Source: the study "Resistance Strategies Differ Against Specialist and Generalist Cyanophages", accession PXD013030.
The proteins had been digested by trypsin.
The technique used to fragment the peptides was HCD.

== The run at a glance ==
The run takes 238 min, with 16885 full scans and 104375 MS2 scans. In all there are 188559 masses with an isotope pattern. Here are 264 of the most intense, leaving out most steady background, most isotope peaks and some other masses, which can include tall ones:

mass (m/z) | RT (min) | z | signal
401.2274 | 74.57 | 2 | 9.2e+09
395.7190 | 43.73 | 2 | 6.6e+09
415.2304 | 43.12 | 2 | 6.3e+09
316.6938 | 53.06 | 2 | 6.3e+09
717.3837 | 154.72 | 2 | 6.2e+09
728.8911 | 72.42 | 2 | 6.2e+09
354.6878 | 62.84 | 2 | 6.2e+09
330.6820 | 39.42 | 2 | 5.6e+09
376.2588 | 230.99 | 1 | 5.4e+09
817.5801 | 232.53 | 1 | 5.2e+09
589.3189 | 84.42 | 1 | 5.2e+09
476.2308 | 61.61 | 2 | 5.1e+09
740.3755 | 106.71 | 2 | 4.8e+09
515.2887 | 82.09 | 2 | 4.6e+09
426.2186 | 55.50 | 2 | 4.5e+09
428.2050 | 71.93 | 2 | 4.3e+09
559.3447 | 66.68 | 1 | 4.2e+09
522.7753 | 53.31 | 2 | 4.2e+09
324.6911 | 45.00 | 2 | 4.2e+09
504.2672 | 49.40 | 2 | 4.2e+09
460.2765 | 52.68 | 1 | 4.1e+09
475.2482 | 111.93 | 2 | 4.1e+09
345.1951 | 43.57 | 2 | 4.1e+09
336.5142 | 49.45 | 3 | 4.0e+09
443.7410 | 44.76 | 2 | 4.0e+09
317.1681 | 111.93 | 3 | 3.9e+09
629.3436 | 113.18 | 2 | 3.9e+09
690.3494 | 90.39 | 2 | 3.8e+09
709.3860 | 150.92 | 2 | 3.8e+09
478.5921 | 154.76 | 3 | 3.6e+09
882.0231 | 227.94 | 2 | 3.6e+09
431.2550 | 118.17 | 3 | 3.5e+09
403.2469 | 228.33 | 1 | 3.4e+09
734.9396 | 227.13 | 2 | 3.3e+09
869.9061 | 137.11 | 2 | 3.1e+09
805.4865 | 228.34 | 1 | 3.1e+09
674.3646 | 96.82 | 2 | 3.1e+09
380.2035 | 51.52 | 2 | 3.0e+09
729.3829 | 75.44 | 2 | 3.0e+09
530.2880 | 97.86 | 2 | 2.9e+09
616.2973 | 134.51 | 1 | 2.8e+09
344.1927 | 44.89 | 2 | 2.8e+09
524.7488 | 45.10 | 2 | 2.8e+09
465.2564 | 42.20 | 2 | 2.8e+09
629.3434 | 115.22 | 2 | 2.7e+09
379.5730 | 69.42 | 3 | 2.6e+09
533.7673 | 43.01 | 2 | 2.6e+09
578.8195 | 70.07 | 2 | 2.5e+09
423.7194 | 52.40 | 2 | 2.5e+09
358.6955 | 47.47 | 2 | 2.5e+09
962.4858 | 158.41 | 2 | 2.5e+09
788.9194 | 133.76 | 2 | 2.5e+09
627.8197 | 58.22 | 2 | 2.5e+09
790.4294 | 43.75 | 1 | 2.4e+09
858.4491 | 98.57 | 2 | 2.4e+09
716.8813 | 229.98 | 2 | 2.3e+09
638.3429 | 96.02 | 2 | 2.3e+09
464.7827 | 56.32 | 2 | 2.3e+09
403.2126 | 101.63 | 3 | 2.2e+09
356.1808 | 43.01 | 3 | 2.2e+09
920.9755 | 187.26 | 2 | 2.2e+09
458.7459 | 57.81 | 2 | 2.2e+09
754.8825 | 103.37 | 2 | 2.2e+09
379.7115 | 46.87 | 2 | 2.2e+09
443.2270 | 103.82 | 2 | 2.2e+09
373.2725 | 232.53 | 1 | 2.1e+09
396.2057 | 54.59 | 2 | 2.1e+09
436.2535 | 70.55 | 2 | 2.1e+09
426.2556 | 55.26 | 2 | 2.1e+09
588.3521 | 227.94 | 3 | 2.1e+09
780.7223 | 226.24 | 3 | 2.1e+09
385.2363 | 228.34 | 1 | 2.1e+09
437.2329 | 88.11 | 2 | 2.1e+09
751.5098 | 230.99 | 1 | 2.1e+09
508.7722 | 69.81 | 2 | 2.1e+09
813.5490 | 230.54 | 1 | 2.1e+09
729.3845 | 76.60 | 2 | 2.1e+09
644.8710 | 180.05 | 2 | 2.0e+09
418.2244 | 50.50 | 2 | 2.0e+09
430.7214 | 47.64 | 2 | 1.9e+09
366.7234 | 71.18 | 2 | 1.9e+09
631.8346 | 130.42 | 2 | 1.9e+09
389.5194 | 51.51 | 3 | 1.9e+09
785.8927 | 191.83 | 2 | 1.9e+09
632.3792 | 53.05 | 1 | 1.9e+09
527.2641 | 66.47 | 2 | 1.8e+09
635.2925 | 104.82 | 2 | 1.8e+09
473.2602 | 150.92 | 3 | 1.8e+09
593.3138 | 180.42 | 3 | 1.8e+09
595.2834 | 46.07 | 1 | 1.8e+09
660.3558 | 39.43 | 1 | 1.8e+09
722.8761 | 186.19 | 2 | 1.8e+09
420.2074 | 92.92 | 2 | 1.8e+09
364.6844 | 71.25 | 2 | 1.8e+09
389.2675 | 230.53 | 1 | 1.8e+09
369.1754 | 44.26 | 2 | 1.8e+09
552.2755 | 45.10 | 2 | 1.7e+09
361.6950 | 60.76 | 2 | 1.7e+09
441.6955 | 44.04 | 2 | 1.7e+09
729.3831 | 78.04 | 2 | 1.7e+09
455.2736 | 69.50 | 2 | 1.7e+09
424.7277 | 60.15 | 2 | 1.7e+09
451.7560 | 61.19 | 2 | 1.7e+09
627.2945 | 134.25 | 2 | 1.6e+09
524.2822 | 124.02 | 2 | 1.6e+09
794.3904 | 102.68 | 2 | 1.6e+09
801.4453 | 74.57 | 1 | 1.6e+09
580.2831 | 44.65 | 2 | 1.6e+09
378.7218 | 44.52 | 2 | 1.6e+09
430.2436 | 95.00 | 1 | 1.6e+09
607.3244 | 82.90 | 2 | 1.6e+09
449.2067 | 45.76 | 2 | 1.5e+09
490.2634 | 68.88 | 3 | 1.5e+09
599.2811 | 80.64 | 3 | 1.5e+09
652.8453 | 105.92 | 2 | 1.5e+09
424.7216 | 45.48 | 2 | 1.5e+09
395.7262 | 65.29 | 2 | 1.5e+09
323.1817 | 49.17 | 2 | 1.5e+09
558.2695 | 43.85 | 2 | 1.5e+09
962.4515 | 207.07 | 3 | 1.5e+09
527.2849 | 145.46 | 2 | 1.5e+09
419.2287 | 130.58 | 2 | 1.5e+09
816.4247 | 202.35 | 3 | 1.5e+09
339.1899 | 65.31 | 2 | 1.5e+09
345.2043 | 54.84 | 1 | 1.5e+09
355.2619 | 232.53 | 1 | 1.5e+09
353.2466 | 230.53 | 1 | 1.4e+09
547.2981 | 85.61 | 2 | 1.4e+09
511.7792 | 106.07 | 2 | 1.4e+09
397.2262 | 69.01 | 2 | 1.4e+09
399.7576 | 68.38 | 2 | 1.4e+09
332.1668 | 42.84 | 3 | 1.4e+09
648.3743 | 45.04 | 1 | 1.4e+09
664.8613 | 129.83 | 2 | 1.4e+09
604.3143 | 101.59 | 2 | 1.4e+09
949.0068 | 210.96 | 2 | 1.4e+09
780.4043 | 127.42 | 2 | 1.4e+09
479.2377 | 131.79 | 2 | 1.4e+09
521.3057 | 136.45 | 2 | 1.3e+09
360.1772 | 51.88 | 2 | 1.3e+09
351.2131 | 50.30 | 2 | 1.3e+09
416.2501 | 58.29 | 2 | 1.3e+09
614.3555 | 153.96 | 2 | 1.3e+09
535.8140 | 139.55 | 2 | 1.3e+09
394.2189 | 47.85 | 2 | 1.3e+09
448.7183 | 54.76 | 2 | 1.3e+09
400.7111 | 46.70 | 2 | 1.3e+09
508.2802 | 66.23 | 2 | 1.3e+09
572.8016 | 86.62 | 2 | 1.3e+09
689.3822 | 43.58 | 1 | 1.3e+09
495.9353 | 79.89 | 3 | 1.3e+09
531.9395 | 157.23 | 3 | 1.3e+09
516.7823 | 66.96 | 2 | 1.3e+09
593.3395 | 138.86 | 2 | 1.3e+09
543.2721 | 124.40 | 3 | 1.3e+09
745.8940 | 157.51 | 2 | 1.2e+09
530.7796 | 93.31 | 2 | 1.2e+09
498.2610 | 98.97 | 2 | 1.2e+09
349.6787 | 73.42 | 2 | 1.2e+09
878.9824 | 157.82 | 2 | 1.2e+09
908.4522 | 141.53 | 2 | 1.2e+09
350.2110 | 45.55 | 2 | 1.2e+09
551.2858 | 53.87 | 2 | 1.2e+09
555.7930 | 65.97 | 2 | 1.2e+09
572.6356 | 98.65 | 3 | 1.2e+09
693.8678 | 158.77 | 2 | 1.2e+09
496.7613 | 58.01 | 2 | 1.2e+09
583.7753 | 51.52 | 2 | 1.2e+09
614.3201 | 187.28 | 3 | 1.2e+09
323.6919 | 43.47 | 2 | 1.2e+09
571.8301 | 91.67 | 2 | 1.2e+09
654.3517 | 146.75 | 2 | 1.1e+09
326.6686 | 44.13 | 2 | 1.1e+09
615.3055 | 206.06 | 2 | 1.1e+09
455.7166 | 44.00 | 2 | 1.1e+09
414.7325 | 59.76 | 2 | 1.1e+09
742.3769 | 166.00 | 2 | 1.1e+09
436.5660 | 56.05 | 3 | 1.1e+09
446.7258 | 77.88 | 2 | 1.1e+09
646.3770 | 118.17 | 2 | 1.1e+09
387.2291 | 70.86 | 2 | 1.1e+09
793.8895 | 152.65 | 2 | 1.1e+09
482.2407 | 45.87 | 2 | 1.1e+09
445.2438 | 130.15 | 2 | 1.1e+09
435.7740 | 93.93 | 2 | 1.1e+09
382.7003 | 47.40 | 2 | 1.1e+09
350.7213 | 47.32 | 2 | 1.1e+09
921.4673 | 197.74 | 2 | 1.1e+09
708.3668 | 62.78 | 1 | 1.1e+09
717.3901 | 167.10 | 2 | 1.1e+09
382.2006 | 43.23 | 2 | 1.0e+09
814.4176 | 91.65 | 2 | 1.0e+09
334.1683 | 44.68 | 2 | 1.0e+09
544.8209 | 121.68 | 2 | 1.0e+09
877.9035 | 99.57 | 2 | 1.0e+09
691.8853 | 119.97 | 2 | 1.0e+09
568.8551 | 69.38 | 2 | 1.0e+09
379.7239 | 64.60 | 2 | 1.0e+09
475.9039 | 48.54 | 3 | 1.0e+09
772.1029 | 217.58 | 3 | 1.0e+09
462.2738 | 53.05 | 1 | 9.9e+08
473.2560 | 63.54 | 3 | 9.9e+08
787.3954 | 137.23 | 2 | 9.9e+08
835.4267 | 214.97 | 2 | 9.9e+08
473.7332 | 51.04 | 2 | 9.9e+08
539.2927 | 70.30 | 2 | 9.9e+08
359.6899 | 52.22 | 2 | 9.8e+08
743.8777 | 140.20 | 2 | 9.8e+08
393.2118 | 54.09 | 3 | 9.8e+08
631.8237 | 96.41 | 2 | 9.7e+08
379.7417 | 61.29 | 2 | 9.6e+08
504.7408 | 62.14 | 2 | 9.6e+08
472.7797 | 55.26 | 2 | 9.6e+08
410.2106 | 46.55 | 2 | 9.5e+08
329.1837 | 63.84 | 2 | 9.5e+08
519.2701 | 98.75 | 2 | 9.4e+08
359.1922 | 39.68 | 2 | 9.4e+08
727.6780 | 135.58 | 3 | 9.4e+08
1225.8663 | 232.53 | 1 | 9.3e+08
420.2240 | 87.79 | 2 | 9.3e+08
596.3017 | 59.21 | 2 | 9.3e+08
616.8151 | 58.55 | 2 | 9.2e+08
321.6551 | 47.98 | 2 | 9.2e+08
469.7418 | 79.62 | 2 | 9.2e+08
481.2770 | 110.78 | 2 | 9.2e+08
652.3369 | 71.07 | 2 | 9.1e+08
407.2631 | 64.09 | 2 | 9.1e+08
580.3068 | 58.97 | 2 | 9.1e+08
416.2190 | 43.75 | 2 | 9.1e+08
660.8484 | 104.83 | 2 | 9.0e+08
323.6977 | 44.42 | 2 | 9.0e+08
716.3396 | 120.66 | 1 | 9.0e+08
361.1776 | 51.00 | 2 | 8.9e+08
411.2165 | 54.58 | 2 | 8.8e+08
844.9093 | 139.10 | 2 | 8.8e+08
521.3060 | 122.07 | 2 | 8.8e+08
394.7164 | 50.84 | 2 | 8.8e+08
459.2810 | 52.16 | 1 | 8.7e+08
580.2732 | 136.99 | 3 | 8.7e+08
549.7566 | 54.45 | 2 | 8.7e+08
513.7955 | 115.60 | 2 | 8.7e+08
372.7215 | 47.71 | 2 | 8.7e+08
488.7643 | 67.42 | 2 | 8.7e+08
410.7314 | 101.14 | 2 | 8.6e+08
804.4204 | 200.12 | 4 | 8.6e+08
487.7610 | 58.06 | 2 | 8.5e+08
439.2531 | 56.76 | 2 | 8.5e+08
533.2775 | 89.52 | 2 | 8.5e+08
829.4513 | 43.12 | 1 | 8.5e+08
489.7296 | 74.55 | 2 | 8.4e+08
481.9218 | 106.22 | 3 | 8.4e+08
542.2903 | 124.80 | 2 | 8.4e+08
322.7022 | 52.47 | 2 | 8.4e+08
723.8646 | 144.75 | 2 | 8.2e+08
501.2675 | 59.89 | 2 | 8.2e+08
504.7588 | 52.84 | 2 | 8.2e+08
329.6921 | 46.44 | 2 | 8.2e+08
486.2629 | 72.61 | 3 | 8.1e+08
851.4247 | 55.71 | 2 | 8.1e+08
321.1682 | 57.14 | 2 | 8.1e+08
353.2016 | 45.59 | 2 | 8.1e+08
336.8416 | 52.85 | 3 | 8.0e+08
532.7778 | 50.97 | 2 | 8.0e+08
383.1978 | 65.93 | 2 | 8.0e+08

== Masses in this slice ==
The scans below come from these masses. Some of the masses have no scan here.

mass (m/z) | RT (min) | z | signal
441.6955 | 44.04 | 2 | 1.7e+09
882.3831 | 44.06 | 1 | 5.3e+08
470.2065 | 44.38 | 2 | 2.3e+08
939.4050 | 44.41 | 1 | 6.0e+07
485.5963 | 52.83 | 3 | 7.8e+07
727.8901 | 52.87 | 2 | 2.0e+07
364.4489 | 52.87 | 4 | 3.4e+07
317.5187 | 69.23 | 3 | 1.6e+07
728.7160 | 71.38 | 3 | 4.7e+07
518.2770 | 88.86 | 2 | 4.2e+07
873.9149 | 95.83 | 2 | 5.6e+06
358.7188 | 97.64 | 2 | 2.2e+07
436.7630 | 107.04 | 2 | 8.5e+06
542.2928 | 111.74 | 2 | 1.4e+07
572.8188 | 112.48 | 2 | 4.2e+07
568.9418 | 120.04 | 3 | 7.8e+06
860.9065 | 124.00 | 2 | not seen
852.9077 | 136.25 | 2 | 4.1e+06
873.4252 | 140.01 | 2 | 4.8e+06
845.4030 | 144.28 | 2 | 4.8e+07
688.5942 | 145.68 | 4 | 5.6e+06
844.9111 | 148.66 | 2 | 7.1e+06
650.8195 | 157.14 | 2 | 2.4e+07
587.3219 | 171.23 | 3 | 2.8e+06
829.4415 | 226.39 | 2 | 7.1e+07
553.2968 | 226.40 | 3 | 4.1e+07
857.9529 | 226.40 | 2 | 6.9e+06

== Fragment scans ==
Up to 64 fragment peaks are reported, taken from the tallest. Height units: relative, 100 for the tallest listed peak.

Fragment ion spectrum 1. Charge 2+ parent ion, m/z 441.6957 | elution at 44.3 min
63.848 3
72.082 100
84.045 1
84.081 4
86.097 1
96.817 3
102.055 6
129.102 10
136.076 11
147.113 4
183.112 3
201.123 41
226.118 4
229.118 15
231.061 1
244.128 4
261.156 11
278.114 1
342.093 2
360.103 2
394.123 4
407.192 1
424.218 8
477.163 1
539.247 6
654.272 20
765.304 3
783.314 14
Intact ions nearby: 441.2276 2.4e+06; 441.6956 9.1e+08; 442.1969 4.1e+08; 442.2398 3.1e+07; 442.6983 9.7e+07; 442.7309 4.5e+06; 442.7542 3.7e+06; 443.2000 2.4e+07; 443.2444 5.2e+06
Match: VEDDYNK
Reliability: secure
Assignments:
72.08: immonium V
84.05: immonium E-H2O
84.08: immonium K-NH3
102.06: immonium E
129.10: y1-H2O
136.08: immonium Y
147.11: y1
201.12: a2
229.12: b2
231.06: DD internal
244.13: y2-NH3
261.16: y2
278.11: YN internal
342.09: EDD-H2O internal
360.10: EDD internal
394.12: DDY internal
407.19: y3-NH3
424.22: y3
539.25: y4
654.27: y5
765.30: y6-H2O
783.31: y6

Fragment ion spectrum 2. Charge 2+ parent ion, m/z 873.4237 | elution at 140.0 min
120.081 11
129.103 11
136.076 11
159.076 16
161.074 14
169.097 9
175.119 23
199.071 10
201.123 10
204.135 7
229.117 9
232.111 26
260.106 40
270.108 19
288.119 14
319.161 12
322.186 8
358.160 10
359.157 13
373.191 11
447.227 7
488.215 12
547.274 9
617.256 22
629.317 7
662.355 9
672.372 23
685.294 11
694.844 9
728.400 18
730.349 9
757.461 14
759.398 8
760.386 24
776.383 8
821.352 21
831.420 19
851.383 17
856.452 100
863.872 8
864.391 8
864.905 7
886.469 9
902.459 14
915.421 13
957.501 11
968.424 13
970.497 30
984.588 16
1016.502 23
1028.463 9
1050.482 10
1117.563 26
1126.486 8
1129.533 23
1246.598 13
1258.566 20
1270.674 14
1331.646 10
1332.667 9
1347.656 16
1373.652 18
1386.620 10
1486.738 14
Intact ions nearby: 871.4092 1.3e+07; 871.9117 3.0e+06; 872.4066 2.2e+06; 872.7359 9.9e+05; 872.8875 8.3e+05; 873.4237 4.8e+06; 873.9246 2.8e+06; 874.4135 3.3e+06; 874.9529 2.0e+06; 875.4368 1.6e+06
Match: [Carbamidomethyl]-MAIDEINAAGGVEVDGK
Reliability: favoured
Assignments:
129.10: y1-H2O
161.07: a1
204.14: y2
232.11: a2
260.11: b2
319.16: y3
358.16: IDE internal
373.19: b3
488.22: b4
547.27: y5
617.26: b5
629.32: y6-NH3
730.35: b6
760.39: y8
831.42: y9
864.91: precursor-NH3++
902.46: y10
915.42: b8
1016.50: y11
1373.65: y14
1486.74: y15

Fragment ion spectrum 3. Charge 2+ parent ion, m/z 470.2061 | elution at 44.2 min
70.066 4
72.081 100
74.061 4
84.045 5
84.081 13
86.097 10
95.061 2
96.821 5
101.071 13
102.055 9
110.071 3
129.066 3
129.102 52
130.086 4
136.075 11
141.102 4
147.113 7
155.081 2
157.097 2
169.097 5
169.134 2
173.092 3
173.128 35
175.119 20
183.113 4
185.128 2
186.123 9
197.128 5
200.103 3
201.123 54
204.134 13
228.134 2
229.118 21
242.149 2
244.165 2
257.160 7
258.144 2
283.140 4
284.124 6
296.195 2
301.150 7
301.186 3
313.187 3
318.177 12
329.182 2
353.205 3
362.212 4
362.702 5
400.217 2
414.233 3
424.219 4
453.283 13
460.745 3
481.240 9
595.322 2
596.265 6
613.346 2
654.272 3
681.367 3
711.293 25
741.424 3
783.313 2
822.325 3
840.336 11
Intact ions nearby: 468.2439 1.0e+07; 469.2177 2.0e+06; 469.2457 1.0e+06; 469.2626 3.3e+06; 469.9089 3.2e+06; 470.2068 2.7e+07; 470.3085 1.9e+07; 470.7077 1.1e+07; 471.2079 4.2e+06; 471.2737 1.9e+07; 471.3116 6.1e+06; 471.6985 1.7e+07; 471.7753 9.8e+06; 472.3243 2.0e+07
Match: VEDDYNK[Carbamidomethyl]
Reliability: outside chance
Assignments:
72.08: immonium V
84.05: immonium E-H2O
102.06: immonium E
136.08: immonium Y
186.12: y1-H2O
201.12: a2
204.13: y1
229.12: b2
301.15: y2-NH3
318.18: y2
481.24: y3
596.27: y4
711.29: y5
822.33: y6-H2O
840.34: y6

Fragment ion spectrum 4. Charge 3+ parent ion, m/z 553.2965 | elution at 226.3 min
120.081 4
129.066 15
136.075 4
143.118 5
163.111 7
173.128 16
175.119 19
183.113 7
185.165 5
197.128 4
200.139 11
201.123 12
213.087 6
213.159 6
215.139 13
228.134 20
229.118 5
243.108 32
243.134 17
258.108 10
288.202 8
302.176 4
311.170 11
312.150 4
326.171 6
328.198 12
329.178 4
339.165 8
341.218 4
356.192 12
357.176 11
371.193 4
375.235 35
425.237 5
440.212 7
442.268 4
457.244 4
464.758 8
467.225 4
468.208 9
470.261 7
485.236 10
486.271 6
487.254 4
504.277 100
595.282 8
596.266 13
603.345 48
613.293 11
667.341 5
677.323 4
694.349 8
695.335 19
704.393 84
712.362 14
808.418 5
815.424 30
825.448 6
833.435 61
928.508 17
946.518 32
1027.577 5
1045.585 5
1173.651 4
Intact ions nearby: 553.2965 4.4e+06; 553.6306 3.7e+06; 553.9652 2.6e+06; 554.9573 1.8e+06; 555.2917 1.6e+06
Match: GANLEGAVLETVESIR
Reliability: secure
Assignments:
129.07: b2
173.13: TV-CO internal
175.12: y1
183.11: TV-H2O internal
185.17: VL-CO internal
200.14: NL-CO internal
201.12: TV internal
213.16: VL internal
215.14: LE-CO internal
228.13: NL internal
229.12: VE internal
243.11: b3
243.13: LE internal
258.11: EGA internal
288.20: y2
302.18: y5++
328.20: a4
339.17: b4-NH3
341.22: GAVL internal
356.19: b4
357.18: NLE internal
371.19: LEGA internal
375.24: y3
464.76: y8-H2O++
467.23: b5-H2O
468.21: b5-NH3
485.24: b5
486.27: y4-H2O
487.25: y4-NH3
504.28: y4
595.28: b7-H2O
596.27: b7-NH3
603.35: y5
613.29: b7
694.35: b8-H2O
695.34: b8-NH3
704.39: y6
712.36: b8
808.42: b9-NH3
815.42: y7-H2O
825.45: b9
833.44: y7
928.51: y8-H2O
946.52: y8
1027.58: y9-H2O
1045.59: y9
1173.65: y11

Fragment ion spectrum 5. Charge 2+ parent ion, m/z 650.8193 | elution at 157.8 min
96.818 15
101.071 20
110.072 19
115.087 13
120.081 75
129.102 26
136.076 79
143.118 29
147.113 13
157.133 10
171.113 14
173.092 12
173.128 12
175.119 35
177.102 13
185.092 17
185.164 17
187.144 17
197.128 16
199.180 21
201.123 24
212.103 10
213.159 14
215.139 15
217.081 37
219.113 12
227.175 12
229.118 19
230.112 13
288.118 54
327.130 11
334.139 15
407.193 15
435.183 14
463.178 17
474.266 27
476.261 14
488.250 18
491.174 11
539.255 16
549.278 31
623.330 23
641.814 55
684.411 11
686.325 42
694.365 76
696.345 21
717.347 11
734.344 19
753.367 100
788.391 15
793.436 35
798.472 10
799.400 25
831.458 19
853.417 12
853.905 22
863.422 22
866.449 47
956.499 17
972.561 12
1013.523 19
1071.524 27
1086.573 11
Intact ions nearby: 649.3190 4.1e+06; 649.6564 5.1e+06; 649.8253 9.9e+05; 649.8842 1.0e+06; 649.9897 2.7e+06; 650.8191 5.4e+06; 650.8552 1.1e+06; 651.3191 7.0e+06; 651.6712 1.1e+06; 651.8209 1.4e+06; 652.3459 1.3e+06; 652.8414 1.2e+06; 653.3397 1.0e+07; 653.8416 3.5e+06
Match: QTDYVAFRPFG
Reliability: secure
Assignments:
101.07: a1
120.08: immonium F
136.08: immonium Y
212.10: b2-H2O
230.11: b2
327.13: b3-H2O
476.26: y4
491.17: b4-NH3
623.33: y5
641.81: precursor-H2O++
694.37: y6
793.44: y7
956.50: y8
1071.52: y9

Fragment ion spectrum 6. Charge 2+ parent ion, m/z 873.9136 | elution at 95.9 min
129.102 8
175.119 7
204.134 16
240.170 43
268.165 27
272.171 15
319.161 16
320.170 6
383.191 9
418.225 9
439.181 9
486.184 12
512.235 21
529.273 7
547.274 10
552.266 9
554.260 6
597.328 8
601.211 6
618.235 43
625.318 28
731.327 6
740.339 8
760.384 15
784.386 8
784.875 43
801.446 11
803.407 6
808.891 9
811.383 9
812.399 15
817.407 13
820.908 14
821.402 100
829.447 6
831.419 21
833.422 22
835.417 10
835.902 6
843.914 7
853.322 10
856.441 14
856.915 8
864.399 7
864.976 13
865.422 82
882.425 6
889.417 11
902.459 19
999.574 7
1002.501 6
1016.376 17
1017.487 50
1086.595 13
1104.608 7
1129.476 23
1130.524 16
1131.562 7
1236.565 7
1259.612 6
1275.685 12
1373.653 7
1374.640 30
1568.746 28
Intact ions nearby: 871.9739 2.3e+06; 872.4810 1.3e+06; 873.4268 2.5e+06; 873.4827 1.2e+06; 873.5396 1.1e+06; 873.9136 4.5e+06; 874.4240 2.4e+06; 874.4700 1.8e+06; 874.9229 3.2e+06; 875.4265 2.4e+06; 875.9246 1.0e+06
Match: [Acetyl]-M[Oxidation]AIDEINAAGGVEVDGK
Reliability: favoured
Assignments:
129.10: y1-H2O
204.13: y2
319.16: y3
418.23: y4
547.27: y5
731.33: b6
760.38: y8
831.42: y9
902.46: y10
1373.65: y14

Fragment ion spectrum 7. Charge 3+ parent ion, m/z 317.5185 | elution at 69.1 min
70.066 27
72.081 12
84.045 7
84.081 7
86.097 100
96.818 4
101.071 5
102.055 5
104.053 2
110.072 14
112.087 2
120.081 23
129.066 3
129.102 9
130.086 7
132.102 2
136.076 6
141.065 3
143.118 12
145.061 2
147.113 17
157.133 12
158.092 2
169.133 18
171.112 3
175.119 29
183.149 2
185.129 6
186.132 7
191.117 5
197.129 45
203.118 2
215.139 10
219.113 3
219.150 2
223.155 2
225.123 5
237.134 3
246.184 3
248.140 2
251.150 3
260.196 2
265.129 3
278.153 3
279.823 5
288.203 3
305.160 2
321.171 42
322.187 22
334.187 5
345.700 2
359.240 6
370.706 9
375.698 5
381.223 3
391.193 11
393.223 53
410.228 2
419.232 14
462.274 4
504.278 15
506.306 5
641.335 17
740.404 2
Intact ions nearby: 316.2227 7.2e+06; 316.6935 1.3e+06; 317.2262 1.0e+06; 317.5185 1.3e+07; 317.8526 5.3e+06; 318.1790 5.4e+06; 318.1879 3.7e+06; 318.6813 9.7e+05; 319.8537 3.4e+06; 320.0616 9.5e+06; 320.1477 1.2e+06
Match: LPVHLSER
Reliability: secure
Assignments:
70.07: immonium P
72.08: immonium V
84.05: immonium E-H2O
86.10: immonium L/I
102.06: immonium E
110.07: immonium H
112.09: immonium R-NH3
158.09: y1-NH3
169.13: PV-CO internal
175.12: y1
183.15: a2
197.13: PV internal
223.16: HL-CO internal
237.13: VH internal
251.15: HL internal
279.82: y7+++
321.17: y5++
334.19: PVH internal
370.71: y6++
391.19: y3
410.23: y7-H2O++
419.23: y7++
504.28: y4
641.34: y5
740.40: y6

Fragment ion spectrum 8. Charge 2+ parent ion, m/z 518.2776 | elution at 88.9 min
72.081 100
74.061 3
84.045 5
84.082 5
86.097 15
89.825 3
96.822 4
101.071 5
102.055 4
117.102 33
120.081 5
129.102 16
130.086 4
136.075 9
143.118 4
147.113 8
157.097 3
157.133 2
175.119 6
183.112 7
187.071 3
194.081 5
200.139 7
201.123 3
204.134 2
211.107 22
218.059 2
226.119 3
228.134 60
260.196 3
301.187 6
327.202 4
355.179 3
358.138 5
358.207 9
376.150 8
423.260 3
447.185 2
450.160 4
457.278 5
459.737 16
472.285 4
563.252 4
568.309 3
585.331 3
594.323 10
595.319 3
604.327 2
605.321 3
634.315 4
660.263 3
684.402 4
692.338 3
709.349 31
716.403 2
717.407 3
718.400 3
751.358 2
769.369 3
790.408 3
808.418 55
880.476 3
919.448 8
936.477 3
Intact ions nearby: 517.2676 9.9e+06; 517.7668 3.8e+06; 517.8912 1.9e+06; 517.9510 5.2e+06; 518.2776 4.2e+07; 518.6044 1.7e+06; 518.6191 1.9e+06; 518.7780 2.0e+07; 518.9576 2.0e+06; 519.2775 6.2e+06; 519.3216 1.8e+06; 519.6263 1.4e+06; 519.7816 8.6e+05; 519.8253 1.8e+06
Match: VQVN[Deamidated]GNYLK
Reliability: secure
Assignments:
72.08: immonium V
84.05: immonium Q-NH3
84.08: immonium K-NH3
86.10: immonium L/I
101.07: immonium Q
129.10: y1-H2O
130.09: y1-NH3
136.08: immonium Y
147.11: y1
200.14: a2
211.11: b2-NH3
228.13: b2
260.20: y2
327.20: b3
355.18: y6++
423.26: y3
450.16: N[Deamidated]GNY internal
594.32: y5
709.35: y6
808.42: y7
919.45: y8-NH3
936.48: y8

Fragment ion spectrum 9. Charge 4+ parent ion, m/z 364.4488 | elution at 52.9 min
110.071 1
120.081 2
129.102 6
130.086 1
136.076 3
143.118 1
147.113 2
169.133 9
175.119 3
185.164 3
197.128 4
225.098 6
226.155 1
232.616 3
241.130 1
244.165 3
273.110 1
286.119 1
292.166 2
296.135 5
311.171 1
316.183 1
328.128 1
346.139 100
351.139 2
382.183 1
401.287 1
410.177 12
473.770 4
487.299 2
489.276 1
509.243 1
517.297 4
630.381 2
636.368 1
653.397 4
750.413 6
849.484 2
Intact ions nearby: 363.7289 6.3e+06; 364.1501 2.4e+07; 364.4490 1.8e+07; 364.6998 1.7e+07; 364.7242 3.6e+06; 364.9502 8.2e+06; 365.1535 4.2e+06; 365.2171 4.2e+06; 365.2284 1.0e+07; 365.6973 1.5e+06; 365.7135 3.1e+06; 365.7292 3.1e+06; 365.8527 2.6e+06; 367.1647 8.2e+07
Match: SHANVPVNTYKPK
Reliability: secure
Assignments:
110.07: immonium H
129.10: y1-H2O
130.09: y1-NH3
136.08: immonium Y
147.11: y1
225.10: b2
226.16: y2-H2O
244.17: y2
296.14: b3
311.17: NVP internal
316.18: y8+++
382.18: a4
410.18: b4
473.77: y8++
509.24: b5
636.37: y5
750.41: y6
849.48: y7

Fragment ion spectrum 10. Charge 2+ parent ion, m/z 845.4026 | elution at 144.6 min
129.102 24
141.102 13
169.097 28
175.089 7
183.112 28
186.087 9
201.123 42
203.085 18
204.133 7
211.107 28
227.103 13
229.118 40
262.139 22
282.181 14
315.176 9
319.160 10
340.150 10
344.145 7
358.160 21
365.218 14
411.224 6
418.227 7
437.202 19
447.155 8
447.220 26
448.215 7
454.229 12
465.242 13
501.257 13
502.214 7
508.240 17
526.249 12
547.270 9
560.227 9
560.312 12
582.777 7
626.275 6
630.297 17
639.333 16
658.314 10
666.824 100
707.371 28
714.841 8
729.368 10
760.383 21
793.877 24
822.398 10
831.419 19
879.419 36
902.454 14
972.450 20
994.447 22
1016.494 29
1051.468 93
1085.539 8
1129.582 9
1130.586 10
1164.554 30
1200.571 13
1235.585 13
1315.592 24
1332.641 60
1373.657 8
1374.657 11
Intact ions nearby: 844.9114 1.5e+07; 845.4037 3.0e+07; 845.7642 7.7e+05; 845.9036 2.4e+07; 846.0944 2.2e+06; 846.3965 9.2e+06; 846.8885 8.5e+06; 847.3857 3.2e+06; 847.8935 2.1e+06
Match: MAIDEINAAGGVEVDGK selected as M+1
Reliability: uncertain
Assignments:
129.10: y1-H2O
175.09: a2
203.09: b2
204.13: y2
319.16: y3
418.23: y4
547.27: y5
760.38: y8
831.42: y9
902.45: y10
1016.49: y11
1129.58: y12
1130.59: y12 iso1
1373.66: y14
1374.66: y14 iso1

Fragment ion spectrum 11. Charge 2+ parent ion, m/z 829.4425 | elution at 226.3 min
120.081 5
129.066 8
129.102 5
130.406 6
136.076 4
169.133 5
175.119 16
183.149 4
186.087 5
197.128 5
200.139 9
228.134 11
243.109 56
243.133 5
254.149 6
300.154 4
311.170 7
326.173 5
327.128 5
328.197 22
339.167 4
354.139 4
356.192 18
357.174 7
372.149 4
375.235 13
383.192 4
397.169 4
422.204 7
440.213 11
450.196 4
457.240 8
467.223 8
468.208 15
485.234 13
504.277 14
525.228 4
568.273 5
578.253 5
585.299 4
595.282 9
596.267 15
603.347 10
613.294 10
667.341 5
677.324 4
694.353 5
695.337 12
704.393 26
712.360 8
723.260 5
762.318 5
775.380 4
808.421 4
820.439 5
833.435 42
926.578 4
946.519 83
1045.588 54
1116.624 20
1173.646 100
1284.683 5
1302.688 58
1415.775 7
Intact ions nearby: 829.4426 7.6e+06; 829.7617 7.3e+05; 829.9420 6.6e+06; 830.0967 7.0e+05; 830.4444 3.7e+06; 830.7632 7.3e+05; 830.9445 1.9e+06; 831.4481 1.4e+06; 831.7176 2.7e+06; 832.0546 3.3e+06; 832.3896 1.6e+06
Same neutral mass as scan 4, at another charge and at about the same time. The peaks in common include scan 4's y3, y4, y5, y6, y7, y8, y9 and y11.
Match: GANLEGAVLETVESIR
Reliability: secure
Assignments:
129.07: b2
175.12: y1
186.09: AN internal
200.14: NL-CO internal
228.13: NL internal
243.11: b3
243.13: LE internal
300.15: LEG internal
328.20: a4
339.17: b4-NH3
356.19: b4
357.17: NLE internal
375.24: y3
457.24: a5
467.22: b5-H2O
468.21: b5-NH3
485.23: b5
504.28: y4
525.23: b6-NH3
585.30: a7
595.28: b7-H2O
596.27: b7-NH3
603.35: y5
613.29: b7
694.35: b8-H2O
695.34: b8-NH3
704.39: y6
712.36: b8
808.42: b9-NH3
820.44: precursor-H2O++
833.44: y7
946.52: y8
1045.59: y9
1116.62: y10
1173.65: y11
1284.68: y12-H2O
1302.69: y12
1415.78: y13

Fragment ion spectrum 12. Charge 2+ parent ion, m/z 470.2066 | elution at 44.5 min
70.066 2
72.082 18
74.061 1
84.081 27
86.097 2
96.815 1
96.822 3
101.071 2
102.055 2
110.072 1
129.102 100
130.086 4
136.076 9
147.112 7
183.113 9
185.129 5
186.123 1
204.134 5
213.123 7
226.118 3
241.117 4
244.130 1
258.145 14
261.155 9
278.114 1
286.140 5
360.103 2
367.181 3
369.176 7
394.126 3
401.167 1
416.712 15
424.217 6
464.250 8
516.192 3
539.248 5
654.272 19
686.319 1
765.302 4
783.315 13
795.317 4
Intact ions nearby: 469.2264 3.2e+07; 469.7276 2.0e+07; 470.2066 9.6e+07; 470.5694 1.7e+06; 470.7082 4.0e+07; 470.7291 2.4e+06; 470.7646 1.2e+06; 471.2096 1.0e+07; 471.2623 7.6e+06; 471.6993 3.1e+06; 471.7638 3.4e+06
Relative to scan 1, this peptide measures about 57.02 Da heavier. Shared peaks include scan 1's y1, y2, y3, y4, y5 and y6. Moved by the same mass: scan 1's b2 to 286.14.
Match: [Carbamidomethyl]-VEDDYNK
Reliability: probable
Assignments:
72.08: immonium V
84.08: immonium K-NH3
102.06: immonium E
129.10: a1
130.09: y1-NH3
136.08: immonium Y
147.11: y1
244.13: y2-NH3
258.15: a2
261.16: y2
278.11: YN internal
286.14: b2
360.10: EDD internal
394.13: DDY internal
401.17: b3
424.22: y3
516.19: b4
539.25: y4
654.27: y5
765.30: y6-H2O
783.32: y6

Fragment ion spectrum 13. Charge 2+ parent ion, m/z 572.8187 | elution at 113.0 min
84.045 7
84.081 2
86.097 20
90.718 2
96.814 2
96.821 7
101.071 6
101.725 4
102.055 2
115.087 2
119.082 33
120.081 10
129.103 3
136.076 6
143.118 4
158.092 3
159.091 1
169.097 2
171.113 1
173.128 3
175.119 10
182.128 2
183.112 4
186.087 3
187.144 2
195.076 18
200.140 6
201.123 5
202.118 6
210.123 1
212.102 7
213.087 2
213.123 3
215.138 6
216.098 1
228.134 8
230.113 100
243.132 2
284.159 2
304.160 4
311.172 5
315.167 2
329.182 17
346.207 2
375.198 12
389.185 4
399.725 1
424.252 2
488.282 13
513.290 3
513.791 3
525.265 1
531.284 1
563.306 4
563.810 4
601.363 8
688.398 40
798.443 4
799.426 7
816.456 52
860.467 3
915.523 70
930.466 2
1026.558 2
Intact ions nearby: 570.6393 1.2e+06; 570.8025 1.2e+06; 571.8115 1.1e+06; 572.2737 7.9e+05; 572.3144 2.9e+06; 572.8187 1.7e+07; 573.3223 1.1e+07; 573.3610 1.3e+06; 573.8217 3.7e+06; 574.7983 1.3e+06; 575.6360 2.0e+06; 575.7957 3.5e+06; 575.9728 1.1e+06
Match: TQVQSLLAER
Reliability: secure
Assignments:
84.05: immonium E-H2O
86.10: immonium L/I
101.07: immonium Q
102.06: immonium E
158.09: y1-NH3
173.13: SL-CO internal
175.12: y1
183.11: SL-H2O internal
200.14: QV-CO internal
201.12: SL internal
202.12: a2
212.10: b2-H2O
213.09: b2-NH3
216.10: QS internal
228.13: QV internal
230.11: b2
304.16: y2
311.17: b3-H2O
315.17: VQS internal
329.18: b3
375.20: y3
399.73: y7-H2O++
488.28: y4
513.29: y9-H2O++
513.79: y9-H2O++ iso1
563.81: precursor-H2O++
601.36: y5
688.40: y6
798.44: y7-H2O
799.43: y7-NH3
816.46: y7
915.52: y8
1026.56: y9-NH3

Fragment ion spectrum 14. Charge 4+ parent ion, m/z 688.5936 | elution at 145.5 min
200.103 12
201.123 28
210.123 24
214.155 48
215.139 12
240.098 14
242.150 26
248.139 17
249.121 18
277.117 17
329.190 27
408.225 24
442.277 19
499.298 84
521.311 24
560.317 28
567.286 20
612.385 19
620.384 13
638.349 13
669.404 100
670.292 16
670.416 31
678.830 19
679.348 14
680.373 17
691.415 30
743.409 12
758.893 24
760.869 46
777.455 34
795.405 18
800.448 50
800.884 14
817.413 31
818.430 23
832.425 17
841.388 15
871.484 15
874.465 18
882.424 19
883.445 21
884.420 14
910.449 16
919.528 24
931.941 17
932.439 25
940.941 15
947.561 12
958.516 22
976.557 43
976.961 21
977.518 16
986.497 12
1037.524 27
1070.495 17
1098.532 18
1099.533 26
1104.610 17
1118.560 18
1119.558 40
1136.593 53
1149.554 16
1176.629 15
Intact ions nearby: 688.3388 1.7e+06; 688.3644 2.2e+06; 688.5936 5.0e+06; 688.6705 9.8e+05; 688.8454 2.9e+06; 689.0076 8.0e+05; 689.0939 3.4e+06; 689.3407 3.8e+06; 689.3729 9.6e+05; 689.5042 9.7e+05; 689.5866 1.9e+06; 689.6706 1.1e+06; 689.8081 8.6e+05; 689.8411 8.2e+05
Match: KGLAASSQNEYKENLC[Carbamidomethyl]SAMGIGIGPR
Reliability: secure
Assignments:
242.15: GLA internal
329.19: y3
442.28: y4
499.30: y5
612.39: y6
669.40: y7
743.41: b8
760.87: b14++
800.45: y8
817.41: b15++
871.48: y9
883.45: y16++
931.94: b17-H2O++
932.44: b17-NH3++
940.94: b17++
958.52: y10
986.50: b10
1070.50: b20++
1118.56: y11
1149.55: b11

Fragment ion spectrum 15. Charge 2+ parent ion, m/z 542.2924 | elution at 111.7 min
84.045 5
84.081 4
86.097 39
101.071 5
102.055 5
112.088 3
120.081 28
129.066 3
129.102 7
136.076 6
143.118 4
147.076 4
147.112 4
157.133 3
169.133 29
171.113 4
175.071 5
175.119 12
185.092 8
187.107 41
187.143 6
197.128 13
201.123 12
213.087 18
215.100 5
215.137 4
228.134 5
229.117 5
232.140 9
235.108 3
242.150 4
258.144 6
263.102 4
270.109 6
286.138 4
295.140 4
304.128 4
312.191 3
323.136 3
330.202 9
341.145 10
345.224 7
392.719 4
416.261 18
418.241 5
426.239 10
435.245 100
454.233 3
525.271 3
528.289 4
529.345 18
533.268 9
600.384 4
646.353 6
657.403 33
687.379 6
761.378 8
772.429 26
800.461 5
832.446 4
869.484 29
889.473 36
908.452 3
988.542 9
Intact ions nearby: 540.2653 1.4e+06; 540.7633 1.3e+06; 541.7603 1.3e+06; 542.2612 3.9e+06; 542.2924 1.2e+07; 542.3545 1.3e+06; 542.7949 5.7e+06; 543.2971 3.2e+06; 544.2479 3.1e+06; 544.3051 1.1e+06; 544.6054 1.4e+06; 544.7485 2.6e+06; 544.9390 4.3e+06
Match: DVPDGALAIGR
Reliability: secure
Assignments:
86.10: immonium L/I
101.07: GA-CO internal
112.09: immonium R-NH3
129.07: GA internal
143.12: IG-CO internal
169.13: VP-CO internal
171.11: IG internal
175.12: y1
185.09: PD-CO internal
187.11: a2
197.13: VP internal
213.09: PD internal
215.10: b2
232.14: y2
242.15: GAL internal
270.11: PDG internal
341.15: PDGA internal
345.22: y3
416.26: y4
426.24: y9-H2O++
435.25: y9++
529.35: y5
600.38: y6
657.40: y7
772.43: y8
869.48: y9
Probable co-eluting peptide: SSFDLDSVGR (2+, m/z 541.76): b2 175.07, y4 418.24, y5 533.27, y6 646.35, y7 761.38, y8 908.45

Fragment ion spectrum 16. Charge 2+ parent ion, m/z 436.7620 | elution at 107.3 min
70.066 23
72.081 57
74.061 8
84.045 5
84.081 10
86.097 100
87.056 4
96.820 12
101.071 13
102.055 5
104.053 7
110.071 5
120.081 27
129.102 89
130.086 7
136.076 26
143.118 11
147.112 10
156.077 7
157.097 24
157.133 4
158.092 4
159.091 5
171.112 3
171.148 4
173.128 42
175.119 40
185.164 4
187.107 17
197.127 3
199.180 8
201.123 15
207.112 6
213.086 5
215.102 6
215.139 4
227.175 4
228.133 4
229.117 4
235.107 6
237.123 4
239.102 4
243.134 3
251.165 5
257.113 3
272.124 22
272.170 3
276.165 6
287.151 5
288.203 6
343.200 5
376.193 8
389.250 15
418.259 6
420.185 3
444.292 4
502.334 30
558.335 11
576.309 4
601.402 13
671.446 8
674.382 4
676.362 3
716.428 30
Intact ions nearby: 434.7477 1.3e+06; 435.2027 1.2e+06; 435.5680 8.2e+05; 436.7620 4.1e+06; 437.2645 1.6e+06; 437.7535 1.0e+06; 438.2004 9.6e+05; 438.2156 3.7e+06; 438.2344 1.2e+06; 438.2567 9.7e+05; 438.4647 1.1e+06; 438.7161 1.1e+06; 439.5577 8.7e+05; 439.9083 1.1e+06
Match: GVDVLLTR
Reliability: secure
Assignments:
72.08: immonium V
74.06: immonium T
86.10: immonium L/I
129.10: a2
157.10: b2
158.09: y1-NH3
175.12: y1
187.11: VD-CO internal
197.13: LT-H2O internal
199.18: LL-CO internal
215.10: VD internal
215.14: LT internal
227.18: LL internal
272.12: b3
276.17: y2
389.25: y3
502.33: y4
601.40: y5
716.43: y6

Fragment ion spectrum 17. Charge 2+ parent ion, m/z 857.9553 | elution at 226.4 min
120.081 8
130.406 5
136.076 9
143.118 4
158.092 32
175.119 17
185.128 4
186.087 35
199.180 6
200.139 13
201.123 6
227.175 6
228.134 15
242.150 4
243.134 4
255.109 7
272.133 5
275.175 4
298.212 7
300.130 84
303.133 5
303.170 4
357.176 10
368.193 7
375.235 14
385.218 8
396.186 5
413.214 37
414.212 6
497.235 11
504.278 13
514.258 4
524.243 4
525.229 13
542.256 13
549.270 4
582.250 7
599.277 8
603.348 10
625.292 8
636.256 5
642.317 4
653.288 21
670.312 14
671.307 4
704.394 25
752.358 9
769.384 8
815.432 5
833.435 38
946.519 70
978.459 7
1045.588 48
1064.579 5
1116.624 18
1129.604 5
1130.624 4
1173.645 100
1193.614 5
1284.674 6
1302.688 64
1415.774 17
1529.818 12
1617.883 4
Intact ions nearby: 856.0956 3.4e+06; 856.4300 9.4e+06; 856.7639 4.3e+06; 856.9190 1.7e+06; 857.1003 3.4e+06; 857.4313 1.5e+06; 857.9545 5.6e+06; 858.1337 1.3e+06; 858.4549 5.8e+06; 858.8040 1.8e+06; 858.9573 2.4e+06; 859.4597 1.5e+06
Match: [Carbamidomethyl]-GANLEGAVLETVESIR
Reliability: outside chance
Assignments:
158.09: a2
175.12: y1
186.09: b2
200.14: NL-CO internal
201.12: TV internal
228.13: NL internal
243.13: LE internal
272.13: a3
300.13: b3
357.18: NLE internal
375.24: y3
385.22: a4
396.19: b4-NH3
413.21: b4
504.28: y4
514.26: a5
524.24: b5-H2O
525.23: b5-NH3
542.26: b5
582.25: b6-NH3
599.28: b6
603.35: y5
642.32: a7
653.29: b7-NH3
670.31: b7
704.39: y6
752.36: b8-NH3
769.38: b8
815.43: y7-H2O
833.44: y7
946.52: y8
1045.59: y9
1116.62: y10
1173.65: y11
1193.61: b12-H2O
1284.67: y12-H2O
1302.69: y12
1415.77: y13
1529.82: y14

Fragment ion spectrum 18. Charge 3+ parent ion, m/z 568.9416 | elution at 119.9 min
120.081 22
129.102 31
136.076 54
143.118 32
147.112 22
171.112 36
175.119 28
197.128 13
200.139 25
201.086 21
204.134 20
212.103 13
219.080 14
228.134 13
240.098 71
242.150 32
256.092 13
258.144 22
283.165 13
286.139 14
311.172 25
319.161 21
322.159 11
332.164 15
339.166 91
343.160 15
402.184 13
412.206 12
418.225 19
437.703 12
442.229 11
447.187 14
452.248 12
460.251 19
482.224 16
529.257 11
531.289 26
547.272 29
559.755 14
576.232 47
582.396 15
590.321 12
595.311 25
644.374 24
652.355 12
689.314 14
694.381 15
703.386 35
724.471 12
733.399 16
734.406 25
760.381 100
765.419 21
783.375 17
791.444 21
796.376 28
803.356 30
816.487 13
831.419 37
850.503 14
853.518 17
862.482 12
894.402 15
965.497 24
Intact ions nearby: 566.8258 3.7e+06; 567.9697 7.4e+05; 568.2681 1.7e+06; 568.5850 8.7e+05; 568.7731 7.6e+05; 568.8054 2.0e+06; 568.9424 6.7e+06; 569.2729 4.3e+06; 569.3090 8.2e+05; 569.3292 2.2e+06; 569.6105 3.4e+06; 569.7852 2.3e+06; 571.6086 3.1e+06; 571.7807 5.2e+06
Match: M[Oxidation]AIDEINAAGGVEVDGK
Reliability: secure
Assignments:
129.10: y1-H2O
147.11: y1
204.13: y2
219.08: b2
286.14: GVE internal
319.16: y3
332.16: b3
343.16: GGVE internal
418.23: y4
447.19: b4
529.26: y5-H2O
547.27: y5
576.23: b5
689.31: b6
760.38: y8
803.36: b7
831.42: y9

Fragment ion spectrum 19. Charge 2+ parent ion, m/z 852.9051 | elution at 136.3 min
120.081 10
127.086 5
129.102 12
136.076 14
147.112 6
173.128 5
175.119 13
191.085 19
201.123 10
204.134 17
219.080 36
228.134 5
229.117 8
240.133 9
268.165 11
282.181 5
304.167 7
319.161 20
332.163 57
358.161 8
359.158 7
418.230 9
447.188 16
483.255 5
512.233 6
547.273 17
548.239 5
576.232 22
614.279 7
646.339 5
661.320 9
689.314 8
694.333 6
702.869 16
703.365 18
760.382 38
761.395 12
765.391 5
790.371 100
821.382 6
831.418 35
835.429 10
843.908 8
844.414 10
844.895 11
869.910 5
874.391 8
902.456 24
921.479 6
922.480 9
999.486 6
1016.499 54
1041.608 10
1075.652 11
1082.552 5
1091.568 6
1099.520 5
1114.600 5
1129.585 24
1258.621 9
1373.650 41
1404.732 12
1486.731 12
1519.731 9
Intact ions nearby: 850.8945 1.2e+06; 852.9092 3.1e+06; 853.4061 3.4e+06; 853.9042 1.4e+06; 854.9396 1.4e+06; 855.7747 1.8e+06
Same neutral mass as scan 18, in a different charge state, but 16 min later. The peaks in common include scan 18's b6, y1, y2, y3, y4, y5, y8 and y9.
Match: M[Oxidation]AIDEINAAGGVEVDGK
Reliability: secure
Assignments:
129.10: y1-H2O
147.11: y1
191.09: a2
201.12: ID-CO internal
204.13: y2
219.08: b2
228.13: IN internal
229.12: ID internal
268.17: b3-CH4SO
304.17: a3
319.16: y3
332.16: b3
358.16: IDE internal
418.23: y4
447.19: b4
512.23: b5-CH4SO
547.27: y5
548.24: a5
576.23: b5
646.34: y6
661.32: a6
689.31: b6
703.37: y7
760.38: y8
831.42: y9
843.91: precursor-H2O++
844.41: precursor-H2O++ iso1
874.39: b8
902.46: y10
1016.50: y11
1129.59: y12
1258.62: y13
1373.65: y14
1486.73: y15

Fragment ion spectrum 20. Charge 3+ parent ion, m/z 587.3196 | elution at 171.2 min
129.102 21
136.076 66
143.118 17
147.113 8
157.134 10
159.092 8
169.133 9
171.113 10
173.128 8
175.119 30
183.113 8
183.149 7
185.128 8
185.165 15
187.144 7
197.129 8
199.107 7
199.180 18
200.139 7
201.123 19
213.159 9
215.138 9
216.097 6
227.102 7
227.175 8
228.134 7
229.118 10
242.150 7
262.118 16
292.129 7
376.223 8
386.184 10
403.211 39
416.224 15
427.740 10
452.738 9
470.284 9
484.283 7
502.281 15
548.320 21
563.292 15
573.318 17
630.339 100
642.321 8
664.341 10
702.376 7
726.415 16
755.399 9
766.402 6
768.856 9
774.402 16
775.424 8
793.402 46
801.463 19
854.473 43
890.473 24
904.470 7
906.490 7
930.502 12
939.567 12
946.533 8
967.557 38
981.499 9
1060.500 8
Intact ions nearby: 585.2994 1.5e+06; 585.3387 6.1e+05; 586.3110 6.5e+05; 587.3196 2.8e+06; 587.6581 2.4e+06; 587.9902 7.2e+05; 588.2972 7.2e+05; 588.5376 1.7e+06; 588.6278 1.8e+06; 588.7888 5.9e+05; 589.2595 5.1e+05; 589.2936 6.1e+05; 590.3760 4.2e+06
Match: VLDRLEQLYGAVPMR
Reliability: secure
Assignments:
136.08: immonium Y
143.12: AV-CO internal
169.13: VP-CO internal
171.11: AV internal
175.12: y1
185.17: a2
197.13: VP internal
201.12: LD-CO internal
213.16: b2
228.13: GAV internal
229.12: LD internal
242.15: QL internal
292.13: YGA internal
386.18: y3-NH3
403.21: y3
427.74: b7++
484.28: b4
502.28: y4
573.32: y5
630.34: y6
726.42: b6
774.40: y13++
793.40: y7
854.47: b7
906.49: y8
939.57: a8
967.56: b8

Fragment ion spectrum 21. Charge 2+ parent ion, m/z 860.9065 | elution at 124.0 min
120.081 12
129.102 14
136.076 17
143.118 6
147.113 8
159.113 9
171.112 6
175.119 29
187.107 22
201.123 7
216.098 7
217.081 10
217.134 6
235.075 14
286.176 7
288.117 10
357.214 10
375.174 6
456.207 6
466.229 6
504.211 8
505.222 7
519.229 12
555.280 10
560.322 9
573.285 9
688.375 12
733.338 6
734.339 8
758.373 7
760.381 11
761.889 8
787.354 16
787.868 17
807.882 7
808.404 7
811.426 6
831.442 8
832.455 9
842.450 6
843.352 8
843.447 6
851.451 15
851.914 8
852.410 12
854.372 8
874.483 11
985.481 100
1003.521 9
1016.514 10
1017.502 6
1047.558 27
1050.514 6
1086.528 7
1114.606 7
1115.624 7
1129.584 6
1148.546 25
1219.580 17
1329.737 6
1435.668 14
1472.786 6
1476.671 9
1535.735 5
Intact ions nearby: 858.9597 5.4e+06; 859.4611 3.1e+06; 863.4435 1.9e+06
Match: M[Dioxidation]AIDEINAAGGVEVDGK
Reliability: outside chance
Assignments:
129.10: y1-H2O
147.11: y1
187.11: y2-NH3
235.08: b2
760.38: y8
1129.58: y12

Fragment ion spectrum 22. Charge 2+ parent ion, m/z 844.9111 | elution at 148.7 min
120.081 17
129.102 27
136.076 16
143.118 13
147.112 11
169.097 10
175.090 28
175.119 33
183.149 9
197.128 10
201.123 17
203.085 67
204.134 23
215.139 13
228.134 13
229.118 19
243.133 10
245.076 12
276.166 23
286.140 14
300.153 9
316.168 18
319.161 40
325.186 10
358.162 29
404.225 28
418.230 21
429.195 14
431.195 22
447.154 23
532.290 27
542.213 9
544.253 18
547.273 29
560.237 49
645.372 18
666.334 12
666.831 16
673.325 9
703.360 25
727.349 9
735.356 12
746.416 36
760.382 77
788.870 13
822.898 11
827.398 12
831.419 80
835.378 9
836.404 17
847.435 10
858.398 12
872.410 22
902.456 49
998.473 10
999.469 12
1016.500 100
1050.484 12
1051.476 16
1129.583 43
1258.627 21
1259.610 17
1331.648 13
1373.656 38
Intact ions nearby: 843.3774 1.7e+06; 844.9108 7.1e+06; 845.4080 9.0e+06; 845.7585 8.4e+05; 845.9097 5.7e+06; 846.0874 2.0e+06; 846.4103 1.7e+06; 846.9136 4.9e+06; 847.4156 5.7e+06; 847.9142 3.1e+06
Against scan 19, the neutral mass is about 15.99 Da lighter. The peaks in common include that scan's y7, y8, y9, y10, y11, y12, y13 and y14. Shifted by that mass: that scan's b2 to 203.09, b3 to 316.17, b4 to 431.20, b5 to 560.24, b6 to 673.33.
Match: MAIDEINAAGGVEVDGK
Reliability: secure
Assignments:
129.10: y1-H2O
147.11: y1
175.09: a2
201.12: ID-CO internal
203.09: b2
204.13: y2
215.14: EI-CO internal
228.13: IN internal
229.12: ID internal
243.13: EI internal
245.08: DE internal
286.14: GVE internal
300.15: AID internal
316.17: b3
319.16: y3
358.16: IDE internal
418.23: y4
429.20: AIDE internal
431.20: b4
547.27: y5
560.24: b5
673.33: b6
703.36: y7
735.36: y15-NH3++
760.38: y8
831.42: y9
836.40: precursor-NH3++
858.40: b8
902.46: y10
999.47: y11-NH3
1016.50: y11
1129.58: y12
1258.63: y13
1373.66: y14

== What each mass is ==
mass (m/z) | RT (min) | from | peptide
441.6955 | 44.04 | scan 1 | VEDDYNK
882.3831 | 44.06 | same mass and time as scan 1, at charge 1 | VEDDYNK
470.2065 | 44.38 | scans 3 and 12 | [Carbamidomethyl]-VEDDYNK
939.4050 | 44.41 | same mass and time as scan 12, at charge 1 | [Carbamidomethyl]-VEDDYNK
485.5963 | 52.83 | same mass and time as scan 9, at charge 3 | SHANVPVNTYKPK
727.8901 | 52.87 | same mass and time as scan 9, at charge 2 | SHANVPVNTYKPK
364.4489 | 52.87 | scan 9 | SHANVPVNTYKPK
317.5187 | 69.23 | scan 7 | LPVHLSER
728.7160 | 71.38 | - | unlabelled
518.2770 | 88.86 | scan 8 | VQVN[Deamidated]GNYLK
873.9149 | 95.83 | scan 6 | [Acetyl]-M[Oxidation]AIDEINAAGGVEVDGK (uncertain)
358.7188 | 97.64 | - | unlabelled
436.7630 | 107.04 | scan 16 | GVDVLLTR
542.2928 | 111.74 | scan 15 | DVPDGALAIGR
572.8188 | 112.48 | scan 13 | TQVQSLLAER
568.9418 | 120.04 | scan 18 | M[Oxidation]AIDEINAAGGVEVDGK
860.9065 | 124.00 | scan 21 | M[Dioxidation]AIDEINAAGGVEVDGK (only a guess)
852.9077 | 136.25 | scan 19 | M[Oxidation]AIDEINAAGGVEVDGK
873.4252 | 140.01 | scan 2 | [Carbamidomethyl]-MAIDEINAAGGVEVDGK (uncertain)
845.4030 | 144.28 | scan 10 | MAIDEINAAGGVEVDGK selected as M+1 (uncertain)
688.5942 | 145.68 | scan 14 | KGLAASSQNEYKENLC[Carbamidomethyl]SAMGIGIGPR
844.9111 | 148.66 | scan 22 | MAIDEINAAGGVEVDGK
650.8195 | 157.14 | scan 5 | QTDYVAFRPFG
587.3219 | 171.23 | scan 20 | VLDRLEQLYGAVPMR
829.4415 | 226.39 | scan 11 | GANLEGAVLETVESIR
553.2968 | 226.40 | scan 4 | GANLEGAVLETVESIR
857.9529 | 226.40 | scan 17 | [Carbamidomethyl]-GANLEGAVLETVESIR (only a guess)